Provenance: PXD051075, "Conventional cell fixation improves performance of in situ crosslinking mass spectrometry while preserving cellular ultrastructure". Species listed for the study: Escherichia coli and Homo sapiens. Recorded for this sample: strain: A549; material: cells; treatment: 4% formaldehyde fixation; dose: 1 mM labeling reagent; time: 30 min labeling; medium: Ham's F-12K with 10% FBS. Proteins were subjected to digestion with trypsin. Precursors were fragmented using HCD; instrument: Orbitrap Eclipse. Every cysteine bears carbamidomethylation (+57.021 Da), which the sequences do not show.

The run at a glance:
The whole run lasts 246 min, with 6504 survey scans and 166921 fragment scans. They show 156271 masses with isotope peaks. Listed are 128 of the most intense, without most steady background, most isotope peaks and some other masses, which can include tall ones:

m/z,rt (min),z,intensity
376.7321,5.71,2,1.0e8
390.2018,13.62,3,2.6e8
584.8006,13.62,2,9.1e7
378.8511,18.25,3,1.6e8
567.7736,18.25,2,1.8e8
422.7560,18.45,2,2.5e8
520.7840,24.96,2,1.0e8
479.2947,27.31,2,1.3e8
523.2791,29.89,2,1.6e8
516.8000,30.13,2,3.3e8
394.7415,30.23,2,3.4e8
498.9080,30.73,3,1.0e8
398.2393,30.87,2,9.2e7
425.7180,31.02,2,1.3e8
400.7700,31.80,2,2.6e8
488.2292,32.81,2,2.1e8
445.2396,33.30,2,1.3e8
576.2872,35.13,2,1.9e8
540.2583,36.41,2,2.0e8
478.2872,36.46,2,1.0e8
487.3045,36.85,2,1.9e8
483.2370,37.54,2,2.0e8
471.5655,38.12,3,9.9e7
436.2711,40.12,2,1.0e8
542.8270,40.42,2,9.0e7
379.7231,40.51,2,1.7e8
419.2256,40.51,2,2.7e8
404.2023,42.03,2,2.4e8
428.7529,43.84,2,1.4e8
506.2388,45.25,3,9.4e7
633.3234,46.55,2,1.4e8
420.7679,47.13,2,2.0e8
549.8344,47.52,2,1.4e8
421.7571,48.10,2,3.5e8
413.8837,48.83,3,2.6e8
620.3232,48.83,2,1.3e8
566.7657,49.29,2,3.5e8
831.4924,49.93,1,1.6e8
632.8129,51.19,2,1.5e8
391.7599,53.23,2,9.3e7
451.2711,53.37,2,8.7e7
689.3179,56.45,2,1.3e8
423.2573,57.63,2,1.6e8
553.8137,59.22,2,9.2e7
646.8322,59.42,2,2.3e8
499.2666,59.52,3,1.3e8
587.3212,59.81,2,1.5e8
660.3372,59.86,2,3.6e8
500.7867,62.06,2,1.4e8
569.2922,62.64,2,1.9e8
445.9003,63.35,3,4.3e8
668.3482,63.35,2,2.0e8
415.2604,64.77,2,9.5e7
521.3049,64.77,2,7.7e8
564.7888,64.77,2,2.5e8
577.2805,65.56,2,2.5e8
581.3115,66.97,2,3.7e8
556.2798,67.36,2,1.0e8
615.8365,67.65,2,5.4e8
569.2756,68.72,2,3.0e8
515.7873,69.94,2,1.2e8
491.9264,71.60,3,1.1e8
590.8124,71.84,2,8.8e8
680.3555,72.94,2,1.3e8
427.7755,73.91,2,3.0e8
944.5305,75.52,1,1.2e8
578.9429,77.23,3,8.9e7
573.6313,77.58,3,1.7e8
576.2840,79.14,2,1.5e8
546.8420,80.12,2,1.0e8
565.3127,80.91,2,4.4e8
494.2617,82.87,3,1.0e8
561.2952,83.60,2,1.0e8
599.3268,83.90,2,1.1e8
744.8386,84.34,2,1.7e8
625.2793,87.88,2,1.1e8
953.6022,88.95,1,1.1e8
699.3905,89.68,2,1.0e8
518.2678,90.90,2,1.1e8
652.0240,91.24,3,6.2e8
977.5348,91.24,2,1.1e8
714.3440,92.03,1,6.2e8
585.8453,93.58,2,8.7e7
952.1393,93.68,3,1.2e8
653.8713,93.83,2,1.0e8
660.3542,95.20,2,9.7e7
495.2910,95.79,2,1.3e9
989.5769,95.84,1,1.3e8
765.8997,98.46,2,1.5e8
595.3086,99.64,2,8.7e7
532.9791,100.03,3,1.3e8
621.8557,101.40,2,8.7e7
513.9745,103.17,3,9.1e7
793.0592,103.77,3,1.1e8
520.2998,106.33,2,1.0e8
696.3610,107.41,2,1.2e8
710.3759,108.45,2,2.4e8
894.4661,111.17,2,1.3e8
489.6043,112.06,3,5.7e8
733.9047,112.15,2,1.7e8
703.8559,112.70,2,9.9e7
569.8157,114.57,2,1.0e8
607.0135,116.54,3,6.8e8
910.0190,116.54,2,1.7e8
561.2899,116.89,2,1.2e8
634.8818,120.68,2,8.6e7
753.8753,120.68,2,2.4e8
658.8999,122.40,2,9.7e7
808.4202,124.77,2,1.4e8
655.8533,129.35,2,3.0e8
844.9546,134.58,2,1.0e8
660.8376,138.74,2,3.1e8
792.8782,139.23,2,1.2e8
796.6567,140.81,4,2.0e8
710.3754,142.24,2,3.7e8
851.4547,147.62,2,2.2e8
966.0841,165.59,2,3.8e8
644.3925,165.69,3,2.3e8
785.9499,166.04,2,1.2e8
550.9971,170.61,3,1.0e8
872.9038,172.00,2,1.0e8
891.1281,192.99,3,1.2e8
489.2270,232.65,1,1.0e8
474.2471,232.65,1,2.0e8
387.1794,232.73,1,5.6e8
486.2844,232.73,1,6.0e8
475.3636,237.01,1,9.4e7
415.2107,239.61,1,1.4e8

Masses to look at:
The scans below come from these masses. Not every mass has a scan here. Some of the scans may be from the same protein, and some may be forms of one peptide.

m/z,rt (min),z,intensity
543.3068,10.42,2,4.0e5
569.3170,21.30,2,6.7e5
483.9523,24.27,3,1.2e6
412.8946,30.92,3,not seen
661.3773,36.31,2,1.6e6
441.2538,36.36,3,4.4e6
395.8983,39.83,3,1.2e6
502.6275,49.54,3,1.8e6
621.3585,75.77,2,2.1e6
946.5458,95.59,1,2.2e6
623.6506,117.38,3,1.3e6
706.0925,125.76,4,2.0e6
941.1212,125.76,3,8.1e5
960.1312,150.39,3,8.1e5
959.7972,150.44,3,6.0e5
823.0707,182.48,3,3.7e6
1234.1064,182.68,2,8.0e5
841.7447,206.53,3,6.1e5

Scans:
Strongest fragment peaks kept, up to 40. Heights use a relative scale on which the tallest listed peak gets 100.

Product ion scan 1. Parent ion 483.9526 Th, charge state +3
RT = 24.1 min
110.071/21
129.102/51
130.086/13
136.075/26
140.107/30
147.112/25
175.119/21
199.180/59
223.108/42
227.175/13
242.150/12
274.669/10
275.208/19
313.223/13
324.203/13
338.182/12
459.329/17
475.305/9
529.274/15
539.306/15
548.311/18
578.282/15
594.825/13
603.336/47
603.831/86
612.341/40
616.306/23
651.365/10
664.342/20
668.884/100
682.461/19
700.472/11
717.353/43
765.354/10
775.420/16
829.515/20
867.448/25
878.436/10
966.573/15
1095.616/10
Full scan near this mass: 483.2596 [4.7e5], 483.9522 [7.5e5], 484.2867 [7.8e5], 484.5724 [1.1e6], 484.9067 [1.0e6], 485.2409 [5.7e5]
Suggested sequence: ILQEHEQIK[+56.0262]KK - 75%; else ILQEHEQIKK[+56.0262]K - 15%
Same sequence; the site is what is uncertain.
Source protein: Eukaryotic translation initiation factor 3 subunit A (EIF3A, Q14152)
Matched peaks for the leading candidate: y1 (147.112), y2 (275.208), y3 (459.329), y5 (700.472), y6 (829.515), y7 (966.573), y8 (1095.616), y8(2+) (548.311), y9(2+) (612.341), y10(2+) (668.884), b2 (227.175), b7 (878.436), y1-H2O (129.102), y1-NH3 (130.086), y8-H2O(2+) (539.306), y9-NH3(2+) (603.831), a2 (199.180), int(LQ) (242.150), int(K[+56.0262]K) (313.223), imm. H (110.071)

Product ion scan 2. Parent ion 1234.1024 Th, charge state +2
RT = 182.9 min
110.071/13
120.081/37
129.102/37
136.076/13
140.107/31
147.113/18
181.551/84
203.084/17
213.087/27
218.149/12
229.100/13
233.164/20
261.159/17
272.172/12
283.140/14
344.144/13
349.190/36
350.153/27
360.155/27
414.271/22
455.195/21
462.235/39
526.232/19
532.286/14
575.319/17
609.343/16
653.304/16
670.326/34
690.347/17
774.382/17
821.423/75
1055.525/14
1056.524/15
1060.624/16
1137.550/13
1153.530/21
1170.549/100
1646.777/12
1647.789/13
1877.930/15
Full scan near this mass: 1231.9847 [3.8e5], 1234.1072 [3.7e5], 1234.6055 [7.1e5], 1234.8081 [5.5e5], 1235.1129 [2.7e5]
Suggested sequence: AFKDIDIEDLEELDPDFIMAK - 90%
Source protein: Eukaryotic translation initiation factor 3 subunit A (EIF3A, Q14152)
Matched peaks: y1 (147.113), y2 (218.149), y3 (349.190), y5 (609.343), y7 (821.423), b4 (462.235), b5 (575.319), b6 (690.347), b14 (1646.777), y1-H2O (129.102), int(DID) (344.144), int(PDF) (360.155), imm. F (120.081), b14 isotope (1647.789)

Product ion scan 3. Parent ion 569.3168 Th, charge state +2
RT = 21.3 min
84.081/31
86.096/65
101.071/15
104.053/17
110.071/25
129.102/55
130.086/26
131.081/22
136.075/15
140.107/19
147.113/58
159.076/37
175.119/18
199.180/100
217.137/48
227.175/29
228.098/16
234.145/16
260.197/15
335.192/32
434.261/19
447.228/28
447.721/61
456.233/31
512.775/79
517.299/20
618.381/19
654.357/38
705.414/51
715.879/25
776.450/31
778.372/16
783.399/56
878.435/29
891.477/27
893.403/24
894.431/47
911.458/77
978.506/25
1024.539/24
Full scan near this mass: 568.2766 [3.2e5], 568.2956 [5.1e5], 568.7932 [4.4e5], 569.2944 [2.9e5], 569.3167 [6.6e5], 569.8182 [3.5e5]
Suggested sequence: ILQEHEQIK - 99%
Source protein: Eukaryotic translation initiation factor 3 subunit A (EIF3A, Q14152)
Matched peaks: y1 (147.113), y2 (260.197), y4 (517.299), y5 (654.357), y6 (783.399), y7 (911.458), y7(2+) (456.233), y8 (1024.539), y8(2+) (512.775), b2 (227.175), b7 (878.435), y1-H2O (129.102), y1-NH3 (130.086), y7-NH3 (894.431), y7-H2O(2+) (447.228), y7-NH3(2+) (447.721), a2 (199.180), imm. K-NH3 (84.081), imm. L/I (86.096), imm. Q (101.071), imm. H (110.071)

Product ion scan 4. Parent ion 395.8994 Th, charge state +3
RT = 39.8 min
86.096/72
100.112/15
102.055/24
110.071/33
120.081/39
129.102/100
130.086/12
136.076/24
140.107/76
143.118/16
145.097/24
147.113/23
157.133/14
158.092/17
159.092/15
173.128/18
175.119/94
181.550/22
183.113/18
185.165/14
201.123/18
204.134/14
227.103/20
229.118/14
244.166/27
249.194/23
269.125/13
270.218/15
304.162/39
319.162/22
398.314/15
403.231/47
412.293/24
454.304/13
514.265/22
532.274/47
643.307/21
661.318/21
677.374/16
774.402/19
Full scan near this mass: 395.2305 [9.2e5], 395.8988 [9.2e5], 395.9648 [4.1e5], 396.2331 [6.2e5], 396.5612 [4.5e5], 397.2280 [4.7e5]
Suggested sequence: VKK[+56.0262]LEEVER - 70%; else VK[+56.0262]KLEEVER - 20%
Same sequence; the site is what is uncertain.
Source protein: Eukaryotic translation initiation factor 3 subunit A (EIF3A, Q14152)
Matched peaks for the leading candidate: y1 (175.119), y2 (304.162), y3 (403.231), y4 (532.274), y5 (661.318), y6 (774.402), b3 (412.293), y1-NH3 (158.092), y4-H2O (514.265), y5-H2O (643.307), imm. L/I (86.096), imm. E (102.055)

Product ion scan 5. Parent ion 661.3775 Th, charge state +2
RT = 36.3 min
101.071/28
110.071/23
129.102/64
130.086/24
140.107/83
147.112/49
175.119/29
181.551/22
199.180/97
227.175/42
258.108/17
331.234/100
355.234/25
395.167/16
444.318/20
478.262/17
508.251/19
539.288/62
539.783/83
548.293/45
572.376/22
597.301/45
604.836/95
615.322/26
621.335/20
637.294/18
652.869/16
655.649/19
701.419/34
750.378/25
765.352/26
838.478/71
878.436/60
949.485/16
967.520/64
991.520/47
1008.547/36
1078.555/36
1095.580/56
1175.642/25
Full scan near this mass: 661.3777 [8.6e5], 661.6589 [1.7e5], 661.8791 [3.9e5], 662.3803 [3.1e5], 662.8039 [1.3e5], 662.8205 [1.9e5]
Compared with scan 3, the neutral mass is about 184.12 Da heavier. Recurring here: scan 3's b2, b7 and y1. Shifted by that mass: scan 3's y2 to 444.318 (y3 here), y4 to 701.419 (y5 here), y5 to 838.478 (y6 here), y6 to 967.520 (y7 here), y7 to 1095.580 (y8 here).
Suggested sequence: ILQEHEQIK[+56.0262]K - 90%
Source protein: Eukaryotic translation initiation factor 3 subunit A (EIF3A, Q14152)
Matched peaks: y1 (147.112), y2 (331.234), y3 (444.318), y4 (572.376), y5 (701.419), y6 (838.478), y7 (967.520), y8 (1095.580), y8(2+) (548.293), y9(2+) (604.836), b2 (227.175), b3 (355.234), b5 (621.335), b6 (750.378), b7 (878.436), b8 (991.520), b9 (1175.642), y1-H2O (129.102), y1-NH3 (130.086), y8-NH3 (1078.555), y8-H2O(2+) (539.288), y8-NH3(2+) (539.783), a2 (199.180), precursor-NH3(2+) (652.869), int(QE) (258.108), int(QEH) (395.167), int(LQEH) (508.251), imm. Q (101.071), imm. H (110.071)

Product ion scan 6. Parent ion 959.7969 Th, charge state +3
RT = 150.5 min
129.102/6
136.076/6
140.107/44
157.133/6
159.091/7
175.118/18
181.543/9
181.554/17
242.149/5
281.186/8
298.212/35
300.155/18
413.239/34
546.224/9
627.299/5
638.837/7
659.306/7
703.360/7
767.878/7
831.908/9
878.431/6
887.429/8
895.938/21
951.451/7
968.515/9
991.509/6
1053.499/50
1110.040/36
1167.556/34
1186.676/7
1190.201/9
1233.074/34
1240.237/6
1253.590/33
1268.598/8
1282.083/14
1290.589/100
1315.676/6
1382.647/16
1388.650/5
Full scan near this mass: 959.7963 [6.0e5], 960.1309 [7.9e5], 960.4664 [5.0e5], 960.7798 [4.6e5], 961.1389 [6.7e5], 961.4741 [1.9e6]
Suggested sequence: IK[+56.0262]DMDLWEQQEEERITTMQLER - 90%
Source protein: Eukaryotic translation initiation factor 3 subunit A (EIF3A, Q14152)
Matched peaks: y1 (175.118), y7 (878.431), y10(2+) (638.837), y11(2+) (703.360), y12(2+) (767.878), y13(2+) (831.908), y14(2+) (895.938), y16(2+) (1053.499), y17(2+) (1110.040), y18(2+) (1167.556), y19(2+) (1233.074), y20(2+) (1290.589), y21(2+) (1382.647), b2 (298.212), b3 (413.239), b5 (659.306), y14-NH3(2+) (887.429), y15-H2O(2+) (951.451), y20-NH3(2+) (1282.083), b2-NH3 (281.186), int(QL) (242.149), int(K[+56.0262]D) (300.155), int(K[+56.0262]DMD) (546.224), imm. W (159.091)

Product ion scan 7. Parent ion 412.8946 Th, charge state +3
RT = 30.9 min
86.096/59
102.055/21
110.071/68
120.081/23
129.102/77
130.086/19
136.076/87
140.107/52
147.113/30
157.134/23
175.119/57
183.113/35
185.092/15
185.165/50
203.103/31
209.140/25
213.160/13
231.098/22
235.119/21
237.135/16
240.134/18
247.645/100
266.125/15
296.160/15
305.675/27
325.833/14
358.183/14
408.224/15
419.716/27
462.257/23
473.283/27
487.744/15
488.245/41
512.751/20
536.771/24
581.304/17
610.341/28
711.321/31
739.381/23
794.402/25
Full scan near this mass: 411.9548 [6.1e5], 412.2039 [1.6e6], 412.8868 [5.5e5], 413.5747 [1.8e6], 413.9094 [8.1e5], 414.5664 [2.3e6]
Suggested sequence: EK[+56.0262]ALEHK[+56.0262]NR - 90%
Source protein: Eukaryotic translation initiation factor 3 subunit A (EIF3A, Q14152)
Matched peaks: y1 (175.119), y3 (473.283), y4 (610.341), y4(2+) (305.675), y5 (739.381), y7(2+) (462.257), b2-H2O (296.160), a1 (102.055), imm. L/I (86.096), imm. H (110.071)

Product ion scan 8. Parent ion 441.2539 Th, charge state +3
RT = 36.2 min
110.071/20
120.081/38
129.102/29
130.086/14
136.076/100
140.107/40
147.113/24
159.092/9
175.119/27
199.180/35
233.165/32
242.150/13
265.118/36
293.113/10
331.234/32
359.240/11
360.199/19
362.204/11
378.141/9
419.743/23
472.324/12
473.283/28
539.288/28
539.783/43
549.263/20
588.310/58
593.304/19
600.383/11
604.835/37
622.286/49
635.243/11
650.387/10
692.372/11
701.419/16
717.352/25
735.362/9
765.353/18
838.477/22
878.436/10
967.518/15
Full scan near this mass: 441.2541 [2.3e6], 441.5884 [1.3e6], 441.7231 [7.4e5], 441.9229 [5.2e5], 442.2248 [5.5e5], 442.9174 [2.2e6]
Same neutral mass as scan 5, at another charge and at about the same time. The peaks in common include scan 5's b7, y1, y2, y5, y6, y7 and y9(2+).
Suggested sequence: ILQEHEQIK[+56.0262]K - 90%
Source protein: Eukaryotic translation initiation factor 3 subunit A (EIF3A, Q14152)
Matched peaks: y1 (147.113), y2 (331.234), y5 (701.419), y6 (838.477), y6(2+) (419.743), y7 (967.518), y9(2+) (604.835), b7 (878.436), y1-H2O (129.102), y1-NH3 (130.086), y8-H2O(2+) (539.288), y8-NH3(2+) (539.783), a2 (199.180), imm. H (110.071)

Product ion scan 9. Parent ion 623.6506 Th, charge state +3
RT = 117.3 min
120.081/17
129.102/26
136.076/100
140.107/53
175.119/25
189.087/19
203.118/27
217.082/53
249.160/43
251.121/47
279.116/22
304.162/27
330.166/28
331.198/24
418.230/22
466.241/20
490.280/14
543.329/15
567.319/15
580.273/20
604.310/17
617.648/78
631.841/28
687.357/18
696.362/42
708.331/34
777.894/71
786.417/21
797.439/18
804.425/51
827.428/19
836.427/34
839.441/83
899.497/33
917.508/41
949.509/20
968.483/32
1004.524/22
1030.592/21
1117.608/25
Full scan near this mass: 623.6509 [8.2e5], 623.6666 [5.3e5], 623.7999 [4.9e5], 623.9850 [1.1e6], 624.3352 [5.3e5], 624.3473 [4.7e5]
Suggested sequence: QSVYEEK[+56.0262]LKQFEER - 90%
Source protein: Eukaryotic translation initiation factor 3 subunit A (EIF3A, Q14152)
Matched peaks: y1 (175.119), y2 (304.162), y4 (580.273), y5 (708.331), y6 (836.427), y7 (949.509), y8(2+) (567.319), y9(2+) (631.841), y10(2+) (696.362), y11(2+) (777.894), y12(2+) (827.428), y10-H2O(2+) (687.357), precursor-H2O(3+) (617.648), imm. F (120.081), imm. Y (136.076)

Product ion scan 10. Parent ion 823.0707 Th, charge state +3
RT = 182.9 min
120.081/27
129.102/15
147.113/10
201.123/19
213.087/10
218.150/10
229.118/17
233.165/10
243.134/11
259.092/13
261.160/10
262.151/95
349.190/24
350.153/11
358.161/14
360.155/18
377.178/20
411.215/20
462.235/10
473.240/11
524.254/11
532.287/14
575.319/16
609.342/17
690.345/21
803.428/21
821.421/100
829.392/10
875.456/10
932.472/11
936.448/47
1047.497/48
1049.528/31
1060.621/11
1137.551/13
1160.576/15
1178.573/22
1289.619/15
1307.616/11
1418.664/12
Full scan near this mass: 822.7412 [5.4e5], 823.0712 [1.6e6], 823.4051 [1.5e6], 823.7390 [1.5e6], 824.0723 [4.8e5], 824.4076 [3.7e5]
Same neutral mass as scan 2, at another charge and at about the same time. Recurring here: scan 2's b4, b5, b6, y1, y2, y3, y5 and y7.
Suggested sequence: AFKDIDIEDLEELDPDFIMAK - 99%
Source protein: Eukaryotic translation initiation factor 3 subunit A (EIF3A, Q14152)
Matched peaks: y1 (147.113), y2 (218.150), y3 (349.190), y5 (609.342), y7 (821.421), y7(2+) (411.215), y8 (936.448), y9 (1049.528), y10 (1178.573), y11 (1307.616), b4 (462.235), b5 (575.319), b6 (690.345), b7 (803.428), b8 (932.472), b9 (1047.497), b9(2+) (524.254), b10 (1160.576), b11 (1289.619), b12 (1418.664), y1-H2O (129.102), y2-NH3 (201.123), int(DP) (213.087), int(DI) (229.118), int(FI-CO) (233.165), int(IE) (243.134), int(EE) (259.092), int(FI) (261.160), int(DIE) (358.161), int(PDF) (360.155), int(PDFI) (473.240), imm. F (120.081)

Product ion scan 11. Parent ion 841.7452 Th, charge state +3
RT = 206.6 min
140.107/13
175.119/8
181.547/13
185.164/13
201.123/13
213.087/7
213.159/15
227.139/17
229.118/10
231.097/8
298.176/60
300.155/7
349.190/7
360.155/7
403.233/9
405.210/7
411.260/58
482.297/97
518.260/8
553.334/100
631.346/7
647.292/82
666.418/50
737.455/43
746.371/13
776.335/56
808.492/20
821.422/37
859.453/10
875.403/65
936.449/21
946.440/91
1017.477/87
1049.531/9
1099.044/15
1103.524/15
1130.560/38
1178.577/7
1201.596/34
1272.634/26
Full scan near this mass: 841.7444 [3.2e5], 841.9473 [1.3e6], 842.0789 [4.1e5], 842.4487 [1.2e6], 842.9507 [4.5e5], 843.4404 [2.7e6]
Suggested sequence: AFK[+56.0262]DIDIEDLEELDPDFIMAK - 40%
Source protein: Eukaryotic translation initiation factor 3 subunit A (EIF3A, Q14152), if the peptide is right
Matched peaks: y3 (349.190), y7 (821.422), y8 (936.449), y9 (1049.531), y10 (1178.577), b3 (403.233), b4 (518.260), b5 (631.346), b6 (746.371), b7 (859.453), b9 (1103.524), y2-NH3 (201.123)

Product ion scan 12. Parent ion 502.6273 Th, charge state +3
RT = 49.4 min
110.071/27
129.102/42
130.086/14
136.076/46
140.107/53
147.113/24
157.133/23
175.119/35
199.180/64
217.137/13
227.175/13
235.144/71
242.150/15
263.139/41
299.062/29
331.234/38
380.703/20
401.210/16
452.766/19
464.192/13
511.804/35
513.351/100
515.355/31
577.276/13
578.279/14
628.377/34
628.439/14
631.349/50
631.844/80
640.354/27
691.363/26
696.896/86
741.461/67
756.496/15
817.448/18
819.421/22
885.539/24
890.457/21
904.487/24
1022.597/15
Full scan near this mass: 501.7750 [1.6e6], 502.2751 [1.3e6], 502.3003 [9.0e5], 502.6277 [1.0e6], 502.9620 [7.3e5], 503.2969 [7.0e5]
Compared with scan 5, this peptide measures about 184.12 Da heavier. Recurring here: that scan's b2, y1 and y2. Moved by the same mass, divided by the ion's charge: that scan's y3 to 628.439 (y4 here), y4 to 756.496 (y5 here), y5 to 885.539 (y6 here), y6 to 1022.597 (y7 here), y8(2+) to 640.354 (y9(2+) here).
Suggested sequence: ILQEHEQIK[+56.0262]K[+56.0262]K - 90%
Source protein: Eukaryotic translation initiation factor 3 subunit A (EIF3A, Q14152)
Matched peaks: y1 (147.113), y2 (331.234), y3 (515.355), y4 (628.439), y5 (756.496), y6 (885.539), y7 (1022.597), y7(2+) (511.804), y9(2+) (640.354), y10(2+) (696.896), b2 (227.175), y1-H2O (129.102), y1-NH3 (130.086), y9-H2O(2+) (631.349), y9-NH3(2+) (631.844), a2 (199.180), int(LQ) (242.150), imm. H (110.071)

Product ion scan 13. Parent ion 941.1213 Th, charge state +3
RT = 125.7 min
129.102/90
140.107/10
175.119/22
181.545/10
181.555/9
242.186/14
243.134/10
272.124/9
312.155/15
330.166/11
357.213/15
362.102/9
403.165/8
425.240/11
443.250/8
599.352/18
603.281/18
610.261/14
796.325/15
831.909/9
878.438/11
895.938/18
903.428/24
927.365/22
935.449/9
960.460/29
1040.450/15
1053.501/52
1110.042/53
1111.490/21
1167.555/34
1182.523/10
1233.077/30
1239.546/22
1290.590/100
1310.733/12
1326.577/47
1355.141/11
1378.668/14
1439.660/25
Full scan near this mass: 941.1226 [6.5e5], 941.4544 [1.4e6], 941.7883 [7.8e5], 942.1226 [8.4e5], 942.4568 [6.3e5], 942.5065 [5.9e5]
Compared with scan 6, this peptide measures about 56.03 Da lighter. Recurring here: that scan's y7, y13(2+), y14(2+), y16(2+), y17(2+), y18(2+), y19(2+) and y20(2+). Shifted by that mass: that scan's b2 to 242.186, b3 to 357.213, b5 to 603.281.
Suggested sequence: IKDMDLWEQQEEERITTMQLER - 90%
Source protein: Eukaryotic translation initiation factor 3 subunit A (EIF3A, Q14152)
Matched peaks: y1 (175.119), y7 (878.438), y13(2+) (831.909), y14(2+) (895.938), y15(2+) (960.460), y16(2+) (1053.501), y17(2+) (1110.042), y18(2+) (1167.555), y19(2+) (1233.077), y20(2+) (1290.590), y21(3+) (903.428), b2 (242.186), b3 (357.213), b5 (603.281), y5-NH3(2+) (330.166), precursor-NH3(3+) (935.449), int(LE) (243.134), int(DMD) (362.102)

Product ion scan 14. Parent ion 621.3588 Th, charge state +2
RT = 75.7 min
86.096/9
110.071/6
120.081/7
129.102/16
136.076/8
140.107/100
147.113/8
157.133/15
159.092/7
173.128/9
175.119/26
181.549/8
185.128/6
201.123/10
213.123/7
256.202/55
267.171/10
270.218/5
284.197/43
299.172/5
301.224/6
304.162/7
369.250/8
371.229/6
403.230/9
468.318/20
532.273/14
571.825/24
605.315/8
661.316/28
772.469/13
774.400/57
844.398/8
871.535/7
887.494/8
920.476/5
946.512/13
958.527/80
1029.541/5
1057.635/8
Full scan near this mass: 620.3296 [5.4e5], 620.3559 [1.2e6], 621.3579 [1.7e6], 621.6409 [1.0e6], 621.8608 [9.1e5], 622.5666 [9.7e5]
Suggested sequence: VK[+56.0262]K[+56.0262]LEEVER - 90%
Source protein: Eukaryotic translation initiation factor 3 subunit A (EIF3A, Q14152)
Matched peaks: y1 (175.119), y2 (304.162), y3 (403.230), y4 (532.273), y5 (661.316), y6 (774.400), y7 (958.527), y8(2+) (571.825), b2 (284.197), b3 (468.318), b2-NH3 (267.171), a2 (256.202), int(K[+56.0262]K[+56.0262]) (369.250), imm. L/I (86.096)

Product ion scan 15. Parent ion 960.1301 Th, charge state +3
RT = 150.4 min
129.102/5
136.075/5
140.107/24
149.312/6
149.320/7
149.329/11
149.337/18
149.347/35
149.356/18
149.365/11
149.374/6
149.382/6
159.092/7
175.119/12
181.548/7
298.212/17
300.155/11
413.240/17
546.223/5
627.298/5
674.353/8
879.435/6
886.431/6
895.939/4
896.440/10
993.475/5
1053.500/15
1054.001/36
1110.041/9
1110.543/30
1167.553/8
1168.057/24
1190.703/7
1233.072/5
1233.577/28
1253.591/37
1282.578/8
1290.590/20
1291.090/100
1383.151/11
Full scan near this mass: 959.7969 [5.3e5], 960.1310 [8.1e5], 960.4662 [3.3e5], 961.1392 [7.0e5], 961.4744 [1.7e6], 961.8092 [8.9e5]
Suggested sequence: IK[+56.0262]DMDLWEQQEEERITTMQLER at M+1 - 40%
Source protein: Eukaryotic translation initiation factor 3 subunit A (EIF3A, Q14152), if the peptide is right
Matched peaks: y1 (175.119), y14(2+) (895.939), y16(2+) (1053.500), y17(2+) (1110.041), y18(2+) (1167.553), y19(2+) (1233.072), y20(2+) (1290.590), b2 (298.212), b3 (413.240), imm. W (159.092), y14(2+) isotope (896.440), y16(2+) isotope (1054.001), y17(2+) isotope (1110.543), y18(2+) isotope (1168.057), y19(2+) isotope (1233.577), y20(2+) isotope (1291.090)

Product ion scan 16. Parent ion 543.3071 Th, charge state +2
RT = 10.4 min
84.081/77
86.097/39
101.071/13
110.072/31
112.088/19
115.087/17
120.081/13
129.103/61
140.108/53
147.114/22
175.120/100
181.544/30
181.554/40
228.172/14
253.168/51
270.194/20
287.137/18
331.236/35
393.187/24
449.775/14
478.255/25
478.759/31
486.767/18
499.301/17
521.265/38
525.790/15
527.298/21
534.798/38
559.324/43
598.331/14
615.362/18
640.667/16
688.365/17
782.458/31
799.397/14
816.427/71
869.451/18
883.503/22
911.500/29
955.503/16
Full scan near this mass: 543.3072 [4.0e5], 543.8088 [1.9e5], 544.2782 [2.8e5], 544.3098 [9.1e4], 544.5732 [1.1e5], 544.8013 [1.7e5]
Suggested sequence: LRQEAK[+56.0262]ER - 90%
Source protein: Eukaryotic translation initiation factor 3 subunit A (EIF3A, Q14152)
Matched peaks: y1 (175.120), y4 (559.324), y5 (688.365), y6 (816.427), y7(2+) (486.767), b2 (270.194), b4 (527.298), b5 (598.331), b6 (782.458), b7 (911.500), y2-NH3 (287.137), y6-NH3 (799.397), y7-NH3 (955.503), y7-NH3(2+) (478.255), b2-NH3 (253.168), a4 (499.301), a7 (883.503), precursor-NH3(2+) (534.798), imm. L/I (86.097), imm. Q (101.071), imm. R-NH3 (112.088)

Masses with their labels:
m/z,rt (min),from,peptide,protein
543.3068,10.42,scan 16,LRQEAK[+56.0262]ER,EIF3A
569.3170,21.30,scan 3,ILQEHEQIK,EIF3A
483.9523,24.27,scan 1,ILQEHEQIK[+56.0262]KK (site uncertain),EIF3A
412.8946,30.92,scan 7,EK[+56.0262]ALEHK[+56.0262]NR,EIF3A
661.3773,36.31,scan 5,ILQEHEQIK[+56.0262]K,EIF3A
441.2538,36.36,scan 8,ILQEHEQIK[+56.0262]K,EIF3A
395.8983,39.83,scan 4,VKK[+56.0262]LEEVER (site uncertain),EIF3A
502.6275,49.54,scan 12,ILQEHEQIK[+56.0262]K[+56.0262]K,EIF3A
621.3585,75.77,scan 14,VK[+56.0262]K[+56.0262]LEEVER,EIF3A
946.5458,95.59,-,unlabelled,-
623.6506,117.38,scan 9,QSVYEEK[+56.0262]LKQFEER,EIF3A
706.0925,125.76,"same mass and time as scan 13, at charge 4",IKDMDLWEQQEEERITTMQLER,EIF3A
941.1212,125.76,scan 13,IKDMDLWEQQEEERITTMQLER,EIF3A
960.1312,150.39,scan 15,IK[+56.0262]DMDLWEQQEEERITTMQLER at M+1 (only a guess),"EIF3A, if the peptide is right"
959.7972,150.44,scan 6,IK[+56.0262]DMDLWEQQEEERITTMQLER,EIF3A
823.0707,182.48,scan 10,AFKDIDIEDLEELDPDFIMAK,EIF3A
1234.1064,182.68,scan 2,AFKDIDIEDLEELDPDFIMAK,EIF3A
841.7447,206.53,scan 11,AFK[+56.0262]DIDIEDLEELDPDFIMAK (only a guess),"EIF3A, if the peptide is right"

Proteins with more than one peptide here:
- Scans 1, 2, 3, 4, 5, 6, 7, 8, 9, 10, 12, 13, 14 and 16: 9 peptides of Eukaryotic translation initiation factor 3 subunit A (EIF3A, Q14152). These scans cover residues 612-619, 624-634, 652-672, 719-749, 769-782 and 848-856 of its 1382 residues. Scans 11 and 15 may belong here too.